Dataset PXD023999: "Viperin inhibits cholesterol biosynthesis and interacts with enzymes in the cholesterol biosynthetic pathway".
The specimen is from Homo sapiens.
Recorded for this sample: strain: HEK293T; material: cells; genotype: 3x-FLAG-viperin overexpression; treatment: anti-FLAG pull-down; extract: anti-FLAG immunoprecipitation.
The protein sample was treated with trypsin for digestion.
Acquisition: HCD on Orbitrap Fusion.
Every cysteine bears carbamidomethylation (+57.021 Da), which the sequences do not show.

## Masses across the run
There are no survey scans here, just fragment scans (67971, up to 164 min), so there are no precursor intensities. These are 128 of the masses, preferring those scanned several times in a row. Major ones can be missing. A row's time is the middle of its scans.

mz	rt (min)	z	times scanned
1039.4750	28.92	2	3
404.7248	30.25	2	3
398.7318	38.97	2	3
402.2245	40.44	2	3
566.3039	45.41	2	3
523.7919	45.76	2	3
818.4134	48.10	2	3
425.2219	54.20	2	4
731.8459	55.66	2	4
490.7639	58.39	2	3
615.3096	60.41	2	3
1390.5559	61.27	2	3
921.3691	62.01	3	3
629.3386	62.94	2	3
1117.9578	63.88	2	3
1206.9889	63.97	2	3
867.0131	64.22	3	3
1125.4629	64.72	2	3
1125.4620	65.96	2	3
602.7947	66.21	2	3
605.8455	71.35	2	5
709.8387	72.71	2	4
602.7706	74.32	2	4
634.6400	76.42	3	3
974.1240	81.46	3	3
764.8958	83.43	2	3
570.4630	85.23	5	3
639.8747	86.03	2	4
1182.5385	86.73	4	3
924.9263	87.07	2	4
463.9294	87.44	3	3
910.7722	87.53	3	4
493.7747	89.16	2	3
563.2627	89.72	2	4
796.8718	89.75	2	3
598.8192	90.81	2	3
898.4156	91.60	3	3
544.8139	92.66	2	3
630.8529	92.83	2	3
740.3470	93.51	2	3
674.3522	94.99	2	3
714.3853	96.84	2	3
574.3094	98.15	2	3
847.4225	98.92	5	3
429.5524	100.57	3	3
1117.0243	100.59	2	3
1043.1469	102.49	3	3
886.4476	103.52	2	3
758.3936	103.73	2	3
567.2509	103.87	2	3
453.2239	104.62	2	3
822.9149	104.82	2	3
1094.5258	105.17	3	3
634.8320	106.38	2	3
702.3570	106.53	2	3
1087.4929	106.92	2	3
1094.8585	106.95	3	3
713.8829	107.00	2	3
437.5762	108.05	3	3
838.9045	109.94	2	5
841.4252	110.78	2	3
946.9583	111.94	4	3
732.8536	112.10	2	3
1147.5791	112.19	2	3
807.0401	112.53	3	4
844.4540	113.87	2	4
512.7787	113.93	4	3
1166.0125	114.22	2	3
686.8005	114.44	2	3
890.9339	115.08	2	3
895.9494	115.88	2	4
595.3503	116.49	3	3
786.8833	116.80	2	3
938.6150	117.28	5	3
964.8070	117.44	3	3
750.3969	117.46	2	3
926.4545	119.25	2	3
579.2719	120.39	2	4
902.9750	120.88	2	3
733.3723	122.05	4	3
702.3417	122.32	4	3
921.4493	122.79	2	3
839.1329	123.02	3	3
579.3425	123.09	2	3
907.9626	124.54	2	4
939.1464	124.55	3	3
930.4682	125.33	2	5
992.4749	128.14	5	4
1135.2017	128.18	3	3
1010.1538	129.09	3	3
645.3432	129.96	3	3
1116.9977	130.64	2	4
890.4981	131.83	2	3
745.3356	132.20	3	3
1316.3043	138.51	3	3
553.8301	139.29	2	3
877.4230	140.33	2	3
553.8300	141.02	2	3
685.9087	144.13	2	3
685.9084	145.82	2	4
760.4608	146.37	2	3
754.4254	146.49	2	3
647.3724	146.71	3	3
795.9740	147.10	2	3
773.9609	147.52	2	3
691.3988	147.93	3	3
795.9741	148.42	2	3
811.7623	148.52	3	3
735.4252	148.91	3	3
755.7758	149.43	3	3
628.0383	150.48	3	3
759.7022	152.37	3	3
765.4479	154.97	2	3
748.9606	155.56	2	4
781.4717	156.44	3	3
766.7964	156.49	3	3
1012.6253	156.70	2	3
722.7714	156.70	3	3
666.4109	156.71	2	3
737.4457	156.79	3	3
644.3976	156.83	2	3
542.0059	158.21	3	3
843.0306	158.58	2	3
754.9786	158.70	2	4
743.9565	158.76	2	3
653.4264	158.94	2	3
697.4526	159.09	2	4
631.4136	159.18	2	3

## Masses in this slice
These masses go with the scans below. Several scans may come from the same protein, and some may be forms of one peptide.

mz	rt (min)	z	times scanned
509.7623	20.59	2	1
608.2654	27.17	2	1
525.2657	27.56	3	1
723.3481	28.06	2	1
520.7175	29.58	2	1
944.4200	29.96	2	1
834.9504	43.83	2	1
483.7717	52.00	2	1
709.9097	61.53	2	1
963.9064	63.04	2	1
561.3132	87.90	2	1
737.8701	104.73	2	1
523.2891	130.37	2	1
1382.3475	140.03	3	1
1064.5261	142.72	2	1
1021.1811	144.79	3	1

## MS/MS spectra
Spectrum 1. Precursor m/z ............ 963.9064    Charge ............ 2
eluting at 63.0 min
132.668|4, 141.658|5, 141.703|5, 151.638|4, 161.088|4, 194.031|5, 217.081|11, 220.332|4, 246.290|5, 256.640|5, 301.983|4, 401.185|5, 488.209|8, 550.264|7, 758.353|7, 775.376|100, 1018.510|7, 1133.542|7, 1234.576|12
Annotated peaks: 550.264 -> y5, 775.376 -> y7 +PQ, 1018.510 -> y10 +SGV, 1133.542 -> y11 +D, 1234.576 -> y12 +T, 217.081 -> b2 +SE, 758.353 -> y7-NH3
Sequences that fit:
- SESEMETDSGVPQNTGMK	0.90
From: La-related protein 7 (LARP7, Q4G0J3)

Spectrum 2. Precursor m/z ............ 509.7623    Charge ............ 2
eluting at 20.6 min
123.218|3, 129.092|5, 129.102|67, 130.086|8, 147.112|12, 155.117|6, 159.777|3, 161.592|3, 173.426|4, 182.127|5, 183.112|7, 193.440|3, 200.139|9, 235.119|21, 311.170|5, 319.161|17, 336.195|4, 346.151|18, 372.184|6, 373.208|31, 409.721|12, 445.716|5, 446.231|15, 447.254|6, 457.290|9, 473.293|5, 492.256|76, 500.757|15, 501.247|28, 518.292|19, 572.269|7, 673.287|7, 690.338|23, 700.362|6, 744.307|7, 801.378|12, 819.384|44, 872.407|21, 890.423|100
Annotated peaks: 147.112 -> y1 +K, 319.161 -> y3 +GD, 447.254 -> y4 +K, 518.292 -> y5 +A, 690.338 -> y7 +GD, 819.384 -> y8 +E, 890.423 -> y9 +A, 445.716 -> y9++, 200.139 -> b2 +KA, 572.269 -> b6, 700.362 -> b7 +K, 872.407 -> b9 +GD, 129.102 -> y1-H2O, 130.086 -> y1-NH3, 801.378 -> y8-H2O, 182.127 -> b2-H2O, 183.112 -> b2-NH3, 311.170 -> b3-H2O, 500.757 -> precursor-H2O++, 501.247 -> precursor-NH3++, 372.184 -> int(GDAK)
Sequences that fit:
- KAEGDAKGDK	0.99
From: Non-histone chromosomal protein HMG-17 (HMGN2, P05204)

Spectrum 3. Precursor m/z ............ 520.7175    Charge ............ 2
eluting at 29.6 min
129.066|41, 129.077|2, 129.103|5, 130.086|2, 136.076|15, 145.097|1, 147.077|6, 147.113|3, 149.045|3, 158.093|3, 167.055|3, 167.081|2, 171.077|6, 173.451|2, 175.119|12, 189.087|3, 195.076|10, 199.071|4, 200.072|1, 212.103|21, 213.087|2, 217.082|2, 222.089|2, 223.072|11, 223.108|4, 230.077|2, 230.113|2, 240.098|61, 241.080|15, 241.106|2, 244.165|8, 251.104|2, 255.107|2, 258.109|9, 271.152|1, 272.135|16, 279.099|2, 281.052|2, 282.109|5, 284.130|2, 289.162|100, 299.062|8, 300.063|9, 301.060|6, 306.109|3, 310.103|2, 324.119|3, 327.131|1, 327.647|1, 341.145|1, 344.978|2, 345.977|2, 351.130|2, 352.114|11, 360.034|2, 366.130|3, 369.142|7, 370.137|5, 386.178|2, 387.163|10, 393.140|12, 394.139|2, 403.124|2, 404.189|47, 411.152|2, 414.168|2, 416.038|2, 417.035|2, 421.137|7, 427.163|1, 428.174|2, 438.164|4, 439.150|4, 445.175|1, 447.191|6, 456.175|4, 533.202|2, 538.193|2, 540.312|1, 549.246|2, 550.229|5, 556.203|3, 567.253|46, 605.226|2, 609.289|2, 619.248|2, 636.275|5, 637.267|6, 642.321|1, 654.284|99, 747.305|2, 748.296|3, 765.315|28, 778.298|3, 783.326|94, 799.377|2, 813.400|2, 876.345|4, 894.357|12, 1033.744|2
Annotated peaks: 175.119 -> y1 +R, 289.162 -> y2 +N, 404.189 -> y3 +D, 567.253 -> y4 +Y, 284.130 -> y4++, 654.284 -> y5 +S, 327.647 -> y5++, 783.326 -> y6 +E, 258.109 -> b2 +EQ, 158.093 -> y1-NH3, 271.152 -> y2-H2O, 272.135 -> y2-NH3, 386.178 -> y3-H2O, 387.163 -> y3-NH3, 549.246 -> y4-H2O, 550.229 -> y4-NH3, 636.275 -> y5-H2O, 765.315 -> y6-H2O, 894.357 -> y7-NH3, 447.191 -> y7-H2O++, 240.098 -> b2-H2O, 241.080 -> b2-NH3, 369.142 -> b3-H2O, 456.175 -> b4-H2O, 230.113 -> a2, 189.087 -> int(ES-CO), 199.071 -> int(ES-H2O), 217.082 -> int(ES), 223.108 -> int(SY-CO), 230.077 -> int(DN), 251.104 -> int(SY), 279.099 -> int(YD), 366.130 -> int(SYD), 393.140 -> int(YDN), 136.076 -> imm Y
Sequences that fit:
- EQESYDNR	0.99
From: Corepressor interacting with RBPJ 1 (CIR1, Q86X95)

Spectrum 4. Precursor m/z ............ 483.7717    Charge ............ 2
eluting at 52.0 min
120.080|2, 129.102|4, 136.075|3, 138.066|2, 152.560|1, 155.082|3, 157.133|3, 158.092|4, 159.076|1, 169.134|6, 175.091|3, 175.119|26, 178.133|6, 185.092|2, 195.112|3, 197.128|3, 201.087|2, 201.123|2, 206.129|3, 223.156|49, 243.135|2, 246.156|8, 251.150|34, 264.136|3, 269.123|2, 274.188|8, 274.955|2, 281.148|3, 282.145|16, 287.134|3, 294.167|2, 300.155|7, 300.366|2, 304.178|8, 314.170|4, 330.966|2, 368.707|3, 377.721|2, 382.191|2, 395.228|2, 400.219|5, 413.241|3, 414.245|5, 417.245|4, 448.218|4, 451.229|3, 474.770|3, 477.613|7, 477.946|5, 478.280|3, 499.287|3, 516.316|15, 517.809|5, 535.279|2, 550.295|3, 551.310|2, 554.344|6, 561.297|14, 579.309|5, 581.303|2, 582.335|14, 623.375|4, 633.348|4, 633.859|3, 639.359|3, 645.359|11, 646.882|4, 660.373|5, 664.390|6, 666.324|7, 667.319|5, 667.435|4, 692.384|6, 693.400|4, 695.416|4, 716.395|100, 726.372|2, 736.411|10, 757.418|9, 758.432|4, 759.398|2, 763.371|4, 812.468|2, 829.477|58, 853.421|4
Annotated peaks: 175.119 -> y1 +R, 417.245 -> y3 +LE, 516.316 -> y4 +V, 645.359 -> y5 +E, 716.395 -> y6 +A, 829.477 -> y7 +L, 251.150 -> b2 +HL, 451.229 -> b4 +AE, 550.295 -> b5 +V, 158.092 -> y1-NH3, 287.134 -> y2-NH3, 400.219 -> y3-NH3, 499.287 -> y4-NH3, 304.178 -> b3-H2O, 223.156 -> a2, 474.770 -> precursor-H2O++, 201.087 -> int(AE), 243.135 -> int(LE), 282.145 -> int(AEV-H2O), 300.155 -> int(AEV), 314.170 -> int(LAE), 413.241 -> int(LAEV)
Sequences that fit:
- HLAEVLER	0.99
From: E3 ubiquitin-protein ligase BRE1A (RNF20, Q5VTR2)

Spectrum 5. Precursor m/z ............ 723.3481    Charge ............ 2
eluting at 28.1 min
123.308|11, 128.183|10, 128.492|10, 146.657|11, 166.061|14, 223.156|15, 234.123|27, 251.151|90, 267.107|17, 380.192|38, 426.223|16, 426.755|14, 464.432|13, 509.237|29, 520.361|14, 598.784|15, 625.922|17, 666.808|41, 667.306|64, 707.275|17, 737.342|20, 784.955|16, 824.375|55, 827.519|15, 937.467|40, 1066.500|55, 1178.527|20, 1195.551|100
Annotated peaks: 426.223 -> y3 +HNR, 737.342 -> y6 +SSH, 824.375 -> y7 +S, 937.467 -> y8 +L, 1066.500 -> y9 +E, 1195.551 -> y10 +E, 666.808 -> y11++ +H, 251.151 -> b2 +LH, 380.192 -> b3 +E, 509.237 -> b4 +E, 1178.527 -> y10-NH3, 223.156 -> a2, 267.107 -> int(HE), 667.306 -> y11++ 13C
Sequences that fit:
- LHEELSSSHHNR	0.99
From: Corepressor interacting with RBPJ 1 (CIR1, Q86X95)

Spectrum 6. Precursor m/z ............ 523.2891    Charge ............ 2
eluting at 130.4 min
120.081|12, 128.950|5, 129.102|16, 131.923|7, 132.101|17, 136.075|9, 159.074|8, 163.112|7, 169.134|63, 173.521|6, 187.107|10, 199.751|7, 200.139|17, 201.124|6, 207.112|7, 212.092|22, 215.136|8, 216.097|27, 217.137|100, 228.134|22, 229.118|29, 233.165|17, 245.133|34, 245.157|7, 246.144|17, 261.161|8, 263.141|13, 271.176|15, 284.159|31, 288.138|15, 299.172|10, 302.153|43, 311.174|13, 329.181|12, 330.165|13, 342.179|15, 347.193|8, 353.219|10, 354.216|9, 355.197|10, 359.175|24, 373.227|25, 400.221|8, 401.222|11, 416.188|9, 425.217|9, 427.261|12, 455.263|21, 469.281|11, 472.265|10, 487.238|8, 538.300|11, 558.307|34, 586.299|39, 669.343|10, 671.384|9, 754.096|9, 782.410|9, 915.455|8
Annotated peaks: 132.101 -> y1 +L, 246.144 -> y2 +N, 347.193 -> y3 +T, 245.133 -> b2 +IM, 302.153 -> b3 +G, 401.222 -> b4 +V, 472.265 -> b5 +A, 586.299 -> b7 +GG, 228.134 -> y2-H2O, 229.118 -> y2-NH3, 329.181 -> y3-H2O, 330.165 -> y3-NH3, 915.455 -> y10-NH3, 782.410 -> b9-H2O, 217.137 -> a2, 373.227 -> a4, 558.307 -> a7, 288.138 -> int(MGV), 299.172 -> int(AGGL), 359.175 -> int(MGVA)
Sequences that fit:
- IMGVAGGLTNL	0.99
From: U4/U6 small nuclear ribonucleoprotein Prp31 (PRPF31, Q8WWY3)

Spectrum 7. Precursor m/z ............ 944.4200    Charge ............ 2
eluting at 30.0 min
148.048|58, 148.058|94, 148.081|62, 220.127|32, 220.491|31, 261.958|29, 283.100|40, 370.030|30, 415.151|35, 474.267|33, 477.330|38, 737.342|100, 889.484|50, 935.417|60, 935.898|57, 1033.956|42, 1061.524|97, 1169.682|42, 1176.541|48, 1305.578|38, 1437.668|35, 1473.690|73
Annotated peaks: 474.267 -> y4, 889.484 -> y8, 1061.524 -> y10 +GD, 1176.541 -> y11 +N(+0.98), 1305.578 -> y12 +E, 1473.690 -> y14 +PA, 737.342 -> y14++, 415.151 -> b4, 283.100 -> b3-H2O, 935.417 -> precursor-H2O++, 935.898 -> precursor-NH3++
Sequences that fit:
- EGNNPAEN(+0.98)GDAKTDQAQK	0.90
From: Non-histone chromosomal protein HMG-17 (HMGN2, P05204)

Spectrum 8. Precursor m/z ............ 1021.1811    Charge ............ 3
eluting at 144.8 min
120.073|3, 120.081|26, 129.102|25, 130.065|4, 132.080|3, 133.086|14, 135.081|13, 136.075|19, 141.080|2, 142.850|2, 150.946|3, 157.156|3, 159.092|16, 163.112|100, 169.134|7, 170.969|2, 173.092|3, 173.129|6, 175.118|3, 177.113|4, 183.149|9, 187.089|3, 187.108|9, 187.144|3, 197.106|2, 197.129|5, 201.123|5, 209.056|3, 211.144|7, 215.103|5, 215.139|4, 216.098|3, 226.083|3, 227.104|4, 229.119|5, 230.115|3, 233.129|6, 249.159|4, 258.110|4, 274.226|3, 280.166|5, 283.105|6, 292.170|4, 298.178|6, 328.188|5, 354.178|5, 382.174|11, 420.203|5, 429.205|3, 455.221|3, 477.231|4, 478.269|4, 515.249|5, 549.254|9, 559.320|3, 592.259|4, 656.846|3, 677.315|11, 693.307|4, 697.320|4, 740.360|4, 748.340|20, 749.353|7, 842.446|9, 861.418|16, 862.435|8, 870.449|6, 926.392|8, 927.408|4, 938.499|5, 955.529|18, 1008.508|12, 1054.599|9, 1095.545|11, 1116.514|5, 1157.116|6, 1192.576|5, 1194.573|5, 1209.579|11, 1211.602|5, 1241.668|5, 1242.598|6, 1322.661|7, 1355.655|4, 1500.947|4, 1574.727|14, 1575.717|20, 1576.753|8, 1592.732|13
Annotated peaks: 175.118 -> y1 +R, 420.203 -> y3 +NM, 549.254 -> y4 +E, 677.315 -> y5 +Q, 748.340 -> y6 +A, 861.418 -> y7 +L, 1008.508 -> y8 +F, 1095.545 -> y9 +S, 1209.579 -> y10 +N, 1322.661 -> y11 +L, 842.446 -> b8, 955.529 -> b9 +I, 478.269 -> b9++, 1054.599 -> b10 +V, 656.846 -> b12++ +EE, 870.449 -> b16++, 1192.576 -> y10-NH3, 938.499 -> b9-NH3, 429.205 -> int(VEEA), 120.081 -> imm F
Sequences that fit:
- KLNSGDNLIVEEAVQELNSFLAQENMR	0.99
From: E3 ubiquitin-protein ligase BRE1A (RNF20, Q5VTR2)

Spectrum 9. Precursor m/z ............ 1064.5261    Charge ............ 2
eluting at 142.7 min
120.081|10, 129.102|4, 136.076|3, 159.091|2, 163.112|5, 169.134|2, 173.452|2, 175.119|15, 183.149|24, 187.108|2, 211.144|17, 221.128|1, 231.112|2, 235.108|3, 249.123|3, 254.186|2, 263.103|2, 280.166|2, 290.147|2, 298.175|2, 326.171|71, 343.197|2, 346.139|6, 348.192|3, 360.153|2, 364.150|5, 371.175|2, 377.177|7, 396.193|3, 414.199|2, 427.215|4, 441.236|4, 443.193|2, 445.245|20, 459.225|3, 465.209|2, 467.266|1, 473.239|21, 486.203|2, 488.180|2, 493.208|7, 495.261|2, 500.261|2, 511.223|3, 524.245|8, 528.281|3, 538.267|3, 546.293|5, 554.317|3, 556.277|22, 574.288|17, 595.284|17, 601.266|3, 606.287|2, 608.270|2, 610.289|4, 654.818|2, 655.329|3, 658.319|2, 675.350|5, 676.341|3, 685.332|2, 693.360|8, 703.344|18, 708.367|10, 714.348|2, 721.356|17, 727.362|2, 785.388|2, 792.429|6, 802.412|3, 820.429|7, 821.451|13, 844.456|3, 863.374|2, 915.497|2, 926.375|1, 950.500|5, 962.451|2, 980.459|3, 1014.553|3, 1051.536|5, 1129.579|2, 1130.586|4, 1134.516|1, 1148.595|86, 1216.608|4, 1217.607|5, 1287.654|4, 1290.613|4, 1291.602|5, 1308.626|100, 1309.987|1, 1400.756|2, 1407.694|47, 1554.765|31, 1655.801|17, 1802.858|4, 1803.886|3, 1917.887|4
Annotated peaks: 175.119 -> y1 +R, 290.147 -> y2 +D, 377.177 -> y3 +S, 524.245 -> y4 +F, 595.284 -> y5 +A, 708.367 -> y6 +I, 821.451 -> y7 +I, 950.500 -> y8 +E, 1051.536 -> y9 +T, 1148.595 -> y10 +P, 1308.626 -> y11 +C, 654.818 -> y11++, 1407.694 -> y12 +V, 1554.765 -> y13 +F, 1655.801 -> y14 +T, 1917.887 -> y16 +DF, 211.144 -> b2 +PL, 326.171 -> b3 +D, 473.239 -> b4 +F, 574.288 -> b5 +T, 721.356 -> b6 +F, 820.429 -> b7 +V, 980.459 -> b8 +C, 360.153 -> y3-NH3, 1130.586 -> y10-H2O, 1290.613 -> y11-H2O, 1291.602 -> y11-NH3, 556.277 -> b5-H2O, 703.344 -> b6-H2O, 802.412 -> b7-H2O, 962.451 -> b8-H2O, 183.149 -> a2, 298.175 -> a3, 445.245 -> a4, 546.293 -> a5, 693.360 -> a6, 792.429 -> a7, 221.128 -> int(FT-CO), 231.112 -> int(FT-H2O), 235.108 -> int(FS), 249.123 -> int(FT), 263.103 -> int(DF), 346.139 -> int(DFT-H2O), 348.192 -> int(TFV), 364.150 -> int(DFT), 396.193 -> int(FTF), 441.236 -> int(PTEI), 488.180 -> int(CPTE), 495.261 -> int(FTFV), 511.223 -> int(DFTF), 554.317 -> int(PTEII), 120.081 -> imm F
Sequences that fit:
- PLDFTFVCPTEIIAFSDR	0.99
From: Peroxiredoxin-1 (PRDX1, Q06830)

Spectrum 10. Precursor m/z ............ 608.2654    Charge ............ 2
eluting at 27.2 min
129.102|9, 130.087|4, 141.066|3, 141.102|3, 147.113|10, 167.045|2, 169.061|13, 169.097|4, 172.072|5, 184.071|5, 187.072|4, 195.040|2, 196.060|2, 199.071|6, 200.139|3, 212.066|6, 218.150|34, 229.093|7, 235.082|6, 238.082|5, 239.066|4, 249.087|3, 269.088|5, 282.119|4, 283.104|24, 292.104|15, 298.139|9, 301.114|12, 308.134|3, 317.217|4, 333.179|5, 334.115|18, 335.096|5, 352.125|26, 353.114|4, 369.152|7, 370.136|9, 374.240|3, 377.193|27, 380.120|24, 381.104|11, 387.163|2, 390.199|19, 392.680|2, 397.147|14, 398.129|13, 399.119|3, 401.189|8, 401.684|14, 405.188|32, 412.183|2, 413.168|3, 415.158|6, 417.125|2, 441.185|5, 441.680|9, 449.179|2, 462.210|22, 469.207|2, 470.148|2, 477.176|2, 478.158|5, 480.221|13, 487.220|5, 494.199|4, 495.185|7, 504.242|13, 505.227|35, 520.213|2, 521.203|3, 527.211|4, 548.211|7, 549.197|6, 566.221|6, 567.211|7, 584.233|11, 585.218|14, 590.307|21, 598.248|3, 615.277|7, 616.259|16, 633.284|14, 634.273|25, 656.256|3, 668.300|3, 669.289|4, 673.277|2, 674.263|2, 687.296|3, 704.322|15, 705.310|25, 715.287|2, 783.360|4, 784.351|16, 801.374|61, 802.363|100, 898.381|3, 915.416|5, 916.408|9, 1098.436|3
Compared with scan 7, the neutral mass is about 672.31 Da lighter. Shared peaks include scan 7's b4. Shifted by that mass, divided by the ion's charge: that scan's y11 to 504.242 (y5 here), y14 to 801.374 (y8 here), y14++ to 401.189 (y8++ here).
Annotated peaks: 147.113 -> y1 +K, 218.150 -> y2 +A, 333.179 -> y3 +D, 390.199 -> y4 +G, 504.242 -> y5 +N, 633.284 -> y6 +E, 704.322 -> y7 +A, 801.374 -> y8 +P, 401.189 -> y8++, 915.416 -> y9 +N, 187.072 -> b2 +EG, 301.114 -> b3 +N, 415.158 -> b4 +N, 129.102 -> y1-H2O, 130.087 -> y1-NH3, 200.139 -> y2-H2O, 487.220 -> y5-NH3, 615.277 -> y6-H2O, 616.259 -> y6-NH3, 687.296 -> y7-NH3, 783.360 -> y8-H2O, 784.351 -> y8-NH3, 392.680 -> y8-NH3++, 169.061 -> b2-H2O, 283.104 -> b3-H2O, 397.147 -> b4-H2O, 398.129 -> b4-NH3, 494.199 -> b5-H2O, 495.185 -> b5-NH3, 566.221 -> b6-NH3, 387.163 -> a4, 298.139 -> int(PAE), 412.183 -> int(NPAE), 469.207 -> int(PAENG), 584.233 -> int(PAENGD)
Sequences that fit:
- EGNNPAENGDAK	0.99
From: Non-histone chromosomal protein HMG-17 (HMGN2, P05204)

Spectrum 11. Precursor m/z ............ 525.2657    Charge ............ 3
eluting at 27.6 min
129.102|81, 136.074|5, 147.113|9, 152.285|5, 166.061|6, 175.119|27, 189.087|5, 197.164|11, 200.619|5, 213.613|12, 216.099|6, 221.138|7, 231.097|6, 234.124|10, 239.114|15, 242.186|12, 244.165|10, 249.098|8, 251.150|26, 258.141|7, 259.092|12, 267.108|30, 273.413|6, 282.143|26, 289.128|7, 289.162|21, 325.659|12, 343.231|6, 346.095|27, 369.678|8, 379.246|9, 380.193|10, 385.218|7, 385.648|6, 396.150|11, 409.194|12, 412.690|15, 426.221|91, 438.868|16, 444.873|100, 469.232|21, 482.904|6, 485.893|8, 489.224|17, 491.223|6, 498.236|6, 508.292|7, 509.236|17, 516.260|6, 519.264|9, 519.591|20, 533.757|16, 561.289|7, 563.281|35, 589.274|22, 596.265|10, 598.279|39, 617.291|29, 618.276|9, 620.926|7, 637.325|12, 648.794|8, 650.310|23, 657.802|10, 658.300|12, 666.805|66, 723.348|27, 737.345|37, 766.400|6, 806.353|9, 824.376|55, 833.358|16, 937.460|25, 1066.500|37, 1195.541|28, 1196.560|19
Against scan 5, this peptide measures about 128.09 Da heavier. The peaks in common include that scan's y3, y6, y7, y8, y9, y10 and y11++. Moved by the same mass: that scan's b2 to 379.246 (b3 here), b3 to 508.292 (b4 here), b4 to 637.325 (b5 here).
Annotated peaks: 175.119 -> y1 +R, 289.162 -> y2 +N, 426.221 -> y3 +H, 213.613 -> y3++, 563.281 -> y4 +H, 282.143 -> y4++, 650.310 -> y5 +S, 325.659 -> y5++, 737.345 -> y6 +S, 824.376 -> y7 +S, 412.690 -> y7++, 937.460 -> y8 +L, 469.232 -> y8++, 1066.500 -> y9 +E, 533.757 -> y9++, 1195.541 -> y10 +E, 598.279 -> y10++, 666.805 -> y11++ +H, 444.873 -> y11+++, 723.348 -> y12++ +L, 242.186 -> b2 +KL, 379.246 -> b3 +H, 508.292 -> b4 +E, 637.325 -> b5 +E, 409.194 -> y3-NH3, 589.274 -> y10-H2O++, 657.802 -> y11-H2O++, 658.300 -> y11-NH3++, 519.264 -> precursor-H2O+++, 519.591 -> precursor-NH3+++, 231.097 -> int(EE-CO), 239.114 -> int(HE-CO), 249.098 -> int(HE-H2O), 251.150 -> int(LH), 259.092 -> int(EE), 267.108 -> int(HE), 380.193 -> int(LHE), 396.150 -> int(HEE), 509.236 -> int(LHEE)
Sequences that fit:
- KLHEELSSSHHNR	0.99
From: Corepressor interacting with RBPJ 1 (CIR1, Q86X95)

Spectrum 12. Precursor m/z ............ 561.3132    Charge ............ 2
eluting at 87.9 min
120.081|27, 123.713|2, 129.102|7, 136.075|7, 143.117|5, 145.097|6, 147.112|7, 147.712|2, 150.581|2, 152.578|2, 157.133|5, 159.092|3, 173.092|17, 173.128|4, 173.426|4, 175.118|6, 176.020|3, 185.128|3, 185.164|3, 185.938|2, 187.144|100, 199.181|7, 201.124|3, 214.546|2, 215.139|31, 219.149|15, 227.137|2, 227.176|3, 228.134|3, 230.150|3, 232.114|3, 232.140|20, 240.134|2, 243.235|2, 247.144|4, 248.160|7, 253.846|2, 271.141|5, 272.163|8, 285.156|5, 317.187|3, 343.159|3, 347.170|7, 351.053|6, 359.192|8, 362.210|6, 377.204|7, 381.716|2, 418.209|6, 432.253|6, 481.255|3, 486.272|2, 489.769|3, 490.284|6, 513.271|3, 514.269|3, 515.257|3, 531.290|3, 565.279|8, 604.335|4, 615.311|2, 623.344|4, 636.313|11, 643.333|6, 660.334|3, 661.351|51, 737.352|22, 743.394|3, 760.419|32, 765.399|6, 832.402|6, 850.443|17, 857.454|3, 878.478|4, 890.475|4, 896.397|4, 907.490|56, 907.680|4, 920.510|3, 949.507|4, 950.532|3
Annotated peaks: 147.112 -> y1 +K, 248.160 -> y2 +T, 377.204 -> y3 +E, 490.284 -> y4 +L, 604.335 -> y5 +N, 661.351 -> y6 +G, 760.419 -> y7 +V, 907.490 -> y8 +F, 215.139 -> b2 +TL, 362.210 -> b3 +F, 129.102 -> y1-H2O, 230.150 -> y2-H2O, 359.192 -> y3-H2O, 643.333 -> y6-H2O, 743.394 -> y7-NH3, 615.311 -> b6-NH3, 187.144 -> a2, 219.149 -> int(FV-CO), 228.134 -> int(NL), 247.144 -> int(FV), 271.141 -> int(VGN), 285.156 -> int(GNL), 418.209 -> int(FVGN), 120.081 -> imm F
Sequences that fit:
- TLFVGNLETK	0.99
From: RNA-binding protein 7 (RBM7, Q9Y580)

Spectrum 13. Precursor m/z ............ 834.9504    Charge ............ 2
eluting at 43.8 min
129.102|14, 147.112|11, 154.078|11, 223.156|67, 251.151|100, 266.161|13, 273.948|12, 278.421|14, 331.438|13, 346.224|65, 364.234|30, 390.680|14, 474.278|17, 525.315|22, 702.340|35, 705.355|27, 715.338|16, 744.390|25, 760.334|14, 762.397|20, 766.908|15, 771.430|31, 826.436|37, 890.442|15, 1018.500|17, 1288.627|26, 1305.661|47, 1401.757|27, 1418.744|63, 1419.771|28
Annotated peaks: 147.112 -> y1 +K, 525.315 -> y4 +HQL, 890.442 -> y7 +NHN, 1018.500 -> y8 +Q, 1305.661 -> y11 +SSL, 1418.744 -> y12 +I, 251.151 -> b2 +HL, 364.234 -> b3 +I, 705.355 -> b12++, 129.102 -> y1-H2O, 1288.627 -> y11-NH3, 346.224 -> b3-H2O, 223.156 -> a2, 826.436 -> precursor-NH3++
Sequences that fit:
- HLISSLQNHNHQLK	0.99
From: E3 ubiquitin-protein ligase BRE1A (RNF20, Q5VTR2) (or a close relative)

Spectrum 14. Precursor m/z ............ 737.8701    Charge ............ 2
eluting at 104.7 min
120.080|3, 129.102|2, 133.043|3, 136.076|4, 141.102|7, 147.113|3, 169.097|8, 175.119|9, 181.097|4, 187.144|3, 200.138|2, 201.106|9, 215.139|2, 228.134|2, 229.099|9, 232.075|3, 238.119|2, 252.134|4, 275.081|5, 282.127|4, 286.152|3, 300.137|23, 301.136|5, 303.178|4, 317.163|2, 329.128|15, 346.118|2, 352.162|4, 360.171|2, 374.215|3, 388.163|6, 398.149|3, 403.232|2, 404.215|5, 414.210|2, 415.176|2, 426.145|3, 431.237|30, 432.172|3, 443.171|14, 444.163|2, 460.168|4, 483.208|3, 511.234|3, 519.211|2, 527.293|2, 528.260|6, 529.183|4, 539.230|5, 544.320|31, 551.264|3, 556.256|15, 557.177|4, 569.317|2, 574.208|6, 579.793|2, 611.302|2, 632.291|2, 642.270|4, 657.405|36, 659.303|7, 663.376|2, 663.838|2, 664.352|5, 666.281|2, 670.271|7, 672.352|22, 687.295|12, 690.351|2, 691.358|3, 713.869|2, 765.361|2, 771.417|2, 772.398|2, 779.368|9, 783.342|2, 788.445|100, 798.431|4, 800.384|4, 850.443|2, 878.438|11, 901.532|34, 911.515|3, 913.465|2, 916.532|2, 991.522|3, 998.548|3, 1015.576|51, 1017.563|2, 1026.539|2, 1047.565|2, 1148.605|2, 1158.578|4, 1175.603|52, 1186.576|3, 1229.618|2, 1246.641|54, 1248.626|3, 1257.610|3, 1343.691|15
Annotated peaks: 175.119 -> y1 +R, 303.178 -> y2 +Q, 374.215 -> y3 +A, 431.237 -> y4 +G, 544.320 -> y5 +L, 657.405 -> y6 +L, 788.445 -> y7 +M, 901.532 -> y8 +I, 1015.576 -> y9 +N, 1175.603 -> y10 +C, 1246.641 -> y11 +A, 1343.691 -> y12 +P, 672.352 -> y12++, 229.099 -> b2 +MP, 300.137 -> b3 +A, 460.168 -> b4 +C, 574.208 -> b5 +N, 687.295 -> b6 +I, 286.152 -> y2-NH3, 414.210 -> y4-NH3, 527.293 -> y5-NH3, 771.417 -> y7-NH3, 998.548 -> y9-NH3, 1158.578 -> y10-NH3, 579.793 -> y10-NH3++, 1229.618 -> y11-NH3, 663.838 -> y12-NH3++, 282.127 -> b3-H2O, 670.271 -> b6-NH3, 201.106 -> a2, 432.172 -> a4, 659.303 -> a6, 141.102 -> int(PA-CO), 169.097 -> int(PA), 200.138 -> int(NI-CO), 228.134 -> int(NI), 232.075 -> int(AC), 275.081 -> int(CN), 329.128 -> int(PAC), 346.118 -> int(ACN), 388.163 -> int(CNI), 443.171 -> int(PACN), 556.256 -> int(PACNI), 133.043 -> imm C(cam)
Sequences that fit:
- MPACNIMLLGAQR	0.99
From: U4/U6 small nuclear ribonucleoprotein Prp31 (PRPF31, Q8WWY3)
Further peaks fit a co-eluting peptide: LGEHNIDVLEGNEQFINAAK (3+, m/z 737.71): 147.113 -> y1, 403.232 -> y4, 779.368 -> b7, 878.438 -> b8, 991.522 -> b9

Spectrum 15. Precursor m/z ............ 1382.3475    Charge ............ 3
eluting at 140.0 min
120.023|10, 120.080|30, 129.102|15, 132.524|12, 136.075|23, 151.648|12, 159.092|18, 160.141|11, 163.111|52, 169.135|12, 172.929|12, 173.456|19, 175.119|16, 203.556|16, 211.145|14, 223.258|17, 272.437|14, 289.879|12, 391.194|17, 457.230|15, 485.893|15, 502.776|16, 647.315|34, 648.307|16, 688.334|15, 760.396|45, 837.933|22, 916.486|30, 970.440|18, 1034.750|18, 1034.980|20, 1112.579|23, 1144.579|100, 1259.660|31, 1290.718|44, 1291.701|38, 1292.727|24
Annotated peaks: 175.119 -> y1 +R, 391.194 -> y3 +SE, 647.315 -> y6 +GAQ, 760.396 -> y7 +L, 916.486 -> y9 +GV, 1144.579 -> y11 +PM, 1112.579 -> b10, 1259.660 -> b11 +F, 120.080 -> imm F
Sequences that fit:
- IKEEPVSDITFPVSEELEADLASGDQSLPMGVLGAQSER picked at isotope +1	0.60
From: STAGA complex 65 subunit gamma (SUPT7L, O94864), if the peptide is right

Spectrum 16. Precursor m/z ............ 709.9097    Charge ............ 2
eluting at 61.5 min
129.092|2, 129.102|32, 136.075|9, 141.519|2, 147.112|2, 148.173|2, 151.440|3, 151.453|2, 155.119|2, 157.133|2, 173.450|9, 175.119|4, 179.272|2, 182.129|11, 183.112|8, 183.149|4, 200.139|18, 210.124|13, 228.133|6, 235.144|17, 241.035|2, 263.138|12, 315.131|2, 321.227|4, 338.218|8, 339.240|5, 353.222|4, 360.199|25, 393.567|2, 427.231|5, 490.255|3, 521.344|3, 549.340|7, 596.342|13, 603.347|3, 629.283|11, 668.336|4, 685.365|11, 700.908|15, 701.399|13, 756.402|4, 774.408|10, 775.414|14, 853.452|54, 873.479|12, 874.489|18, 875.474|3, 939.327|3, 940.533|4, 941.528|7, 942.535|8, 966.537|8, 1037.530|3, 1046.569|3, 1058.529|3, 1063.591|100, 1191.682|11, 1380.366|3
Annotated peaks: 175.119 -> y1 +R, 360.199 -> y3 +GQ, 685.365 -> y6 +PLD, 756.402 -> y7 +A, 853.452 -> y8 +P, 427.231 -> y8++, 966.537 -> y9 +L, 1063.591 -> y10 +P, 1191.682 -> y11 +K, 596.342 -> y11++, 228.133 -> b2 +QV, 668.336 -> y6-NH3, 1046.569 -> y10-NH3, 210.124 -> b2-H2O, 338.218 -> b3-H2O, 549.340 -> b5-NH3, 200.139 -> a2, 700.908 -> precursor-H2O++, 701.399 -> precursor-NH3++, 339.240 -> int(KPL)
Sequences that fit:
- QVKPLPAPLDGQR	0.99
From: U4/U6 small nuclear ribonucleoprotein Prp31 (PRPF31, Q8WWY3)

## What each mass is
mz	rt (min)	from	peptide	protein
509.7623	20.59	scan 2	KAEGDAKGDK	HMGN2
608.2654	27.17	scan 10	EGNNPAENGDAK	HMGN2
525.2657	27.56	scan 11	KLHEELSSSHHNR	CIR1
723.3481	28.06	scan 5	LHEELSSSHHNR	CIR1
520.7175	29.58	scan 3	EQESYDNR	CIR1
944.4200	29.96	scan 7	EGNNPAEN(+0.98)GDAKTDQAQK	HMGN2
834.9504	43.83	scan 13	HLISSLQNHNHQLK	RNF20 (or a close relative)
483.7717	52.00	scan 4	HLAEVLER	RNF20
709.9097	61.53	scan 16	QVKPLPAPLDGQR	PRPF31
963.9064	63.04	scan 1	SESEMETDSGVPQNTGMK	LARP7
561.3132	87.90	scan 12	TLFVGNLETK	RBM7
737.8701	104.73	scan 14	MPACNIMLLGAQR	PRPF31
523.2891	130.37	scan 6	IMGVAGGLTNL	PRPF31
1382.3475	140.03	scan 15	IKEEPVSDITFPVSEELEADLASGDQSLPMGVLGAQSER picked at isotope +1 (uncertain)	SUPT7L, if the peptide is right
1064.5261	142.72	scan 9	PLDFTFVCPTEIIAFSDR	PRDX1
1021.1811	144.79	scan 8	KLNSGDNLIVEEAVQELNSFLAQENMR	RNF20

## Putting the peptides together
- Scans 2, 7 and 10: 3 peptides of Non-histone chromosomal protein HMG-17 (HMGN2, P05204). These scans cover residues 5-14 and 65-82 of its 90 residues.
- Scans 3, 5 and 11: 3 peptides of Corepressor interacting with RBPJ 1 (CIR1, Q86X95). These scans cover residues 49-56 and 317-329 of its 450 residues.
- Scans 4, 8 and 13: 3 peptides of E3 ubiquitin-protein ligase BRE1A (RNF20, Q5VTR2). These scans cover residues 205-231, 291-298 and 478-491 of its 975 residues. 1 of the peptides could also come from a close relative.
- Scans 6, 14 and 16: 3 peptides of U4/U6 small nuclear ribonucleoprotein Prp31 (PRPF31, Q8WWY3). These scans cover residues 231-241, 244-256 and 339-351 of its 499 residues.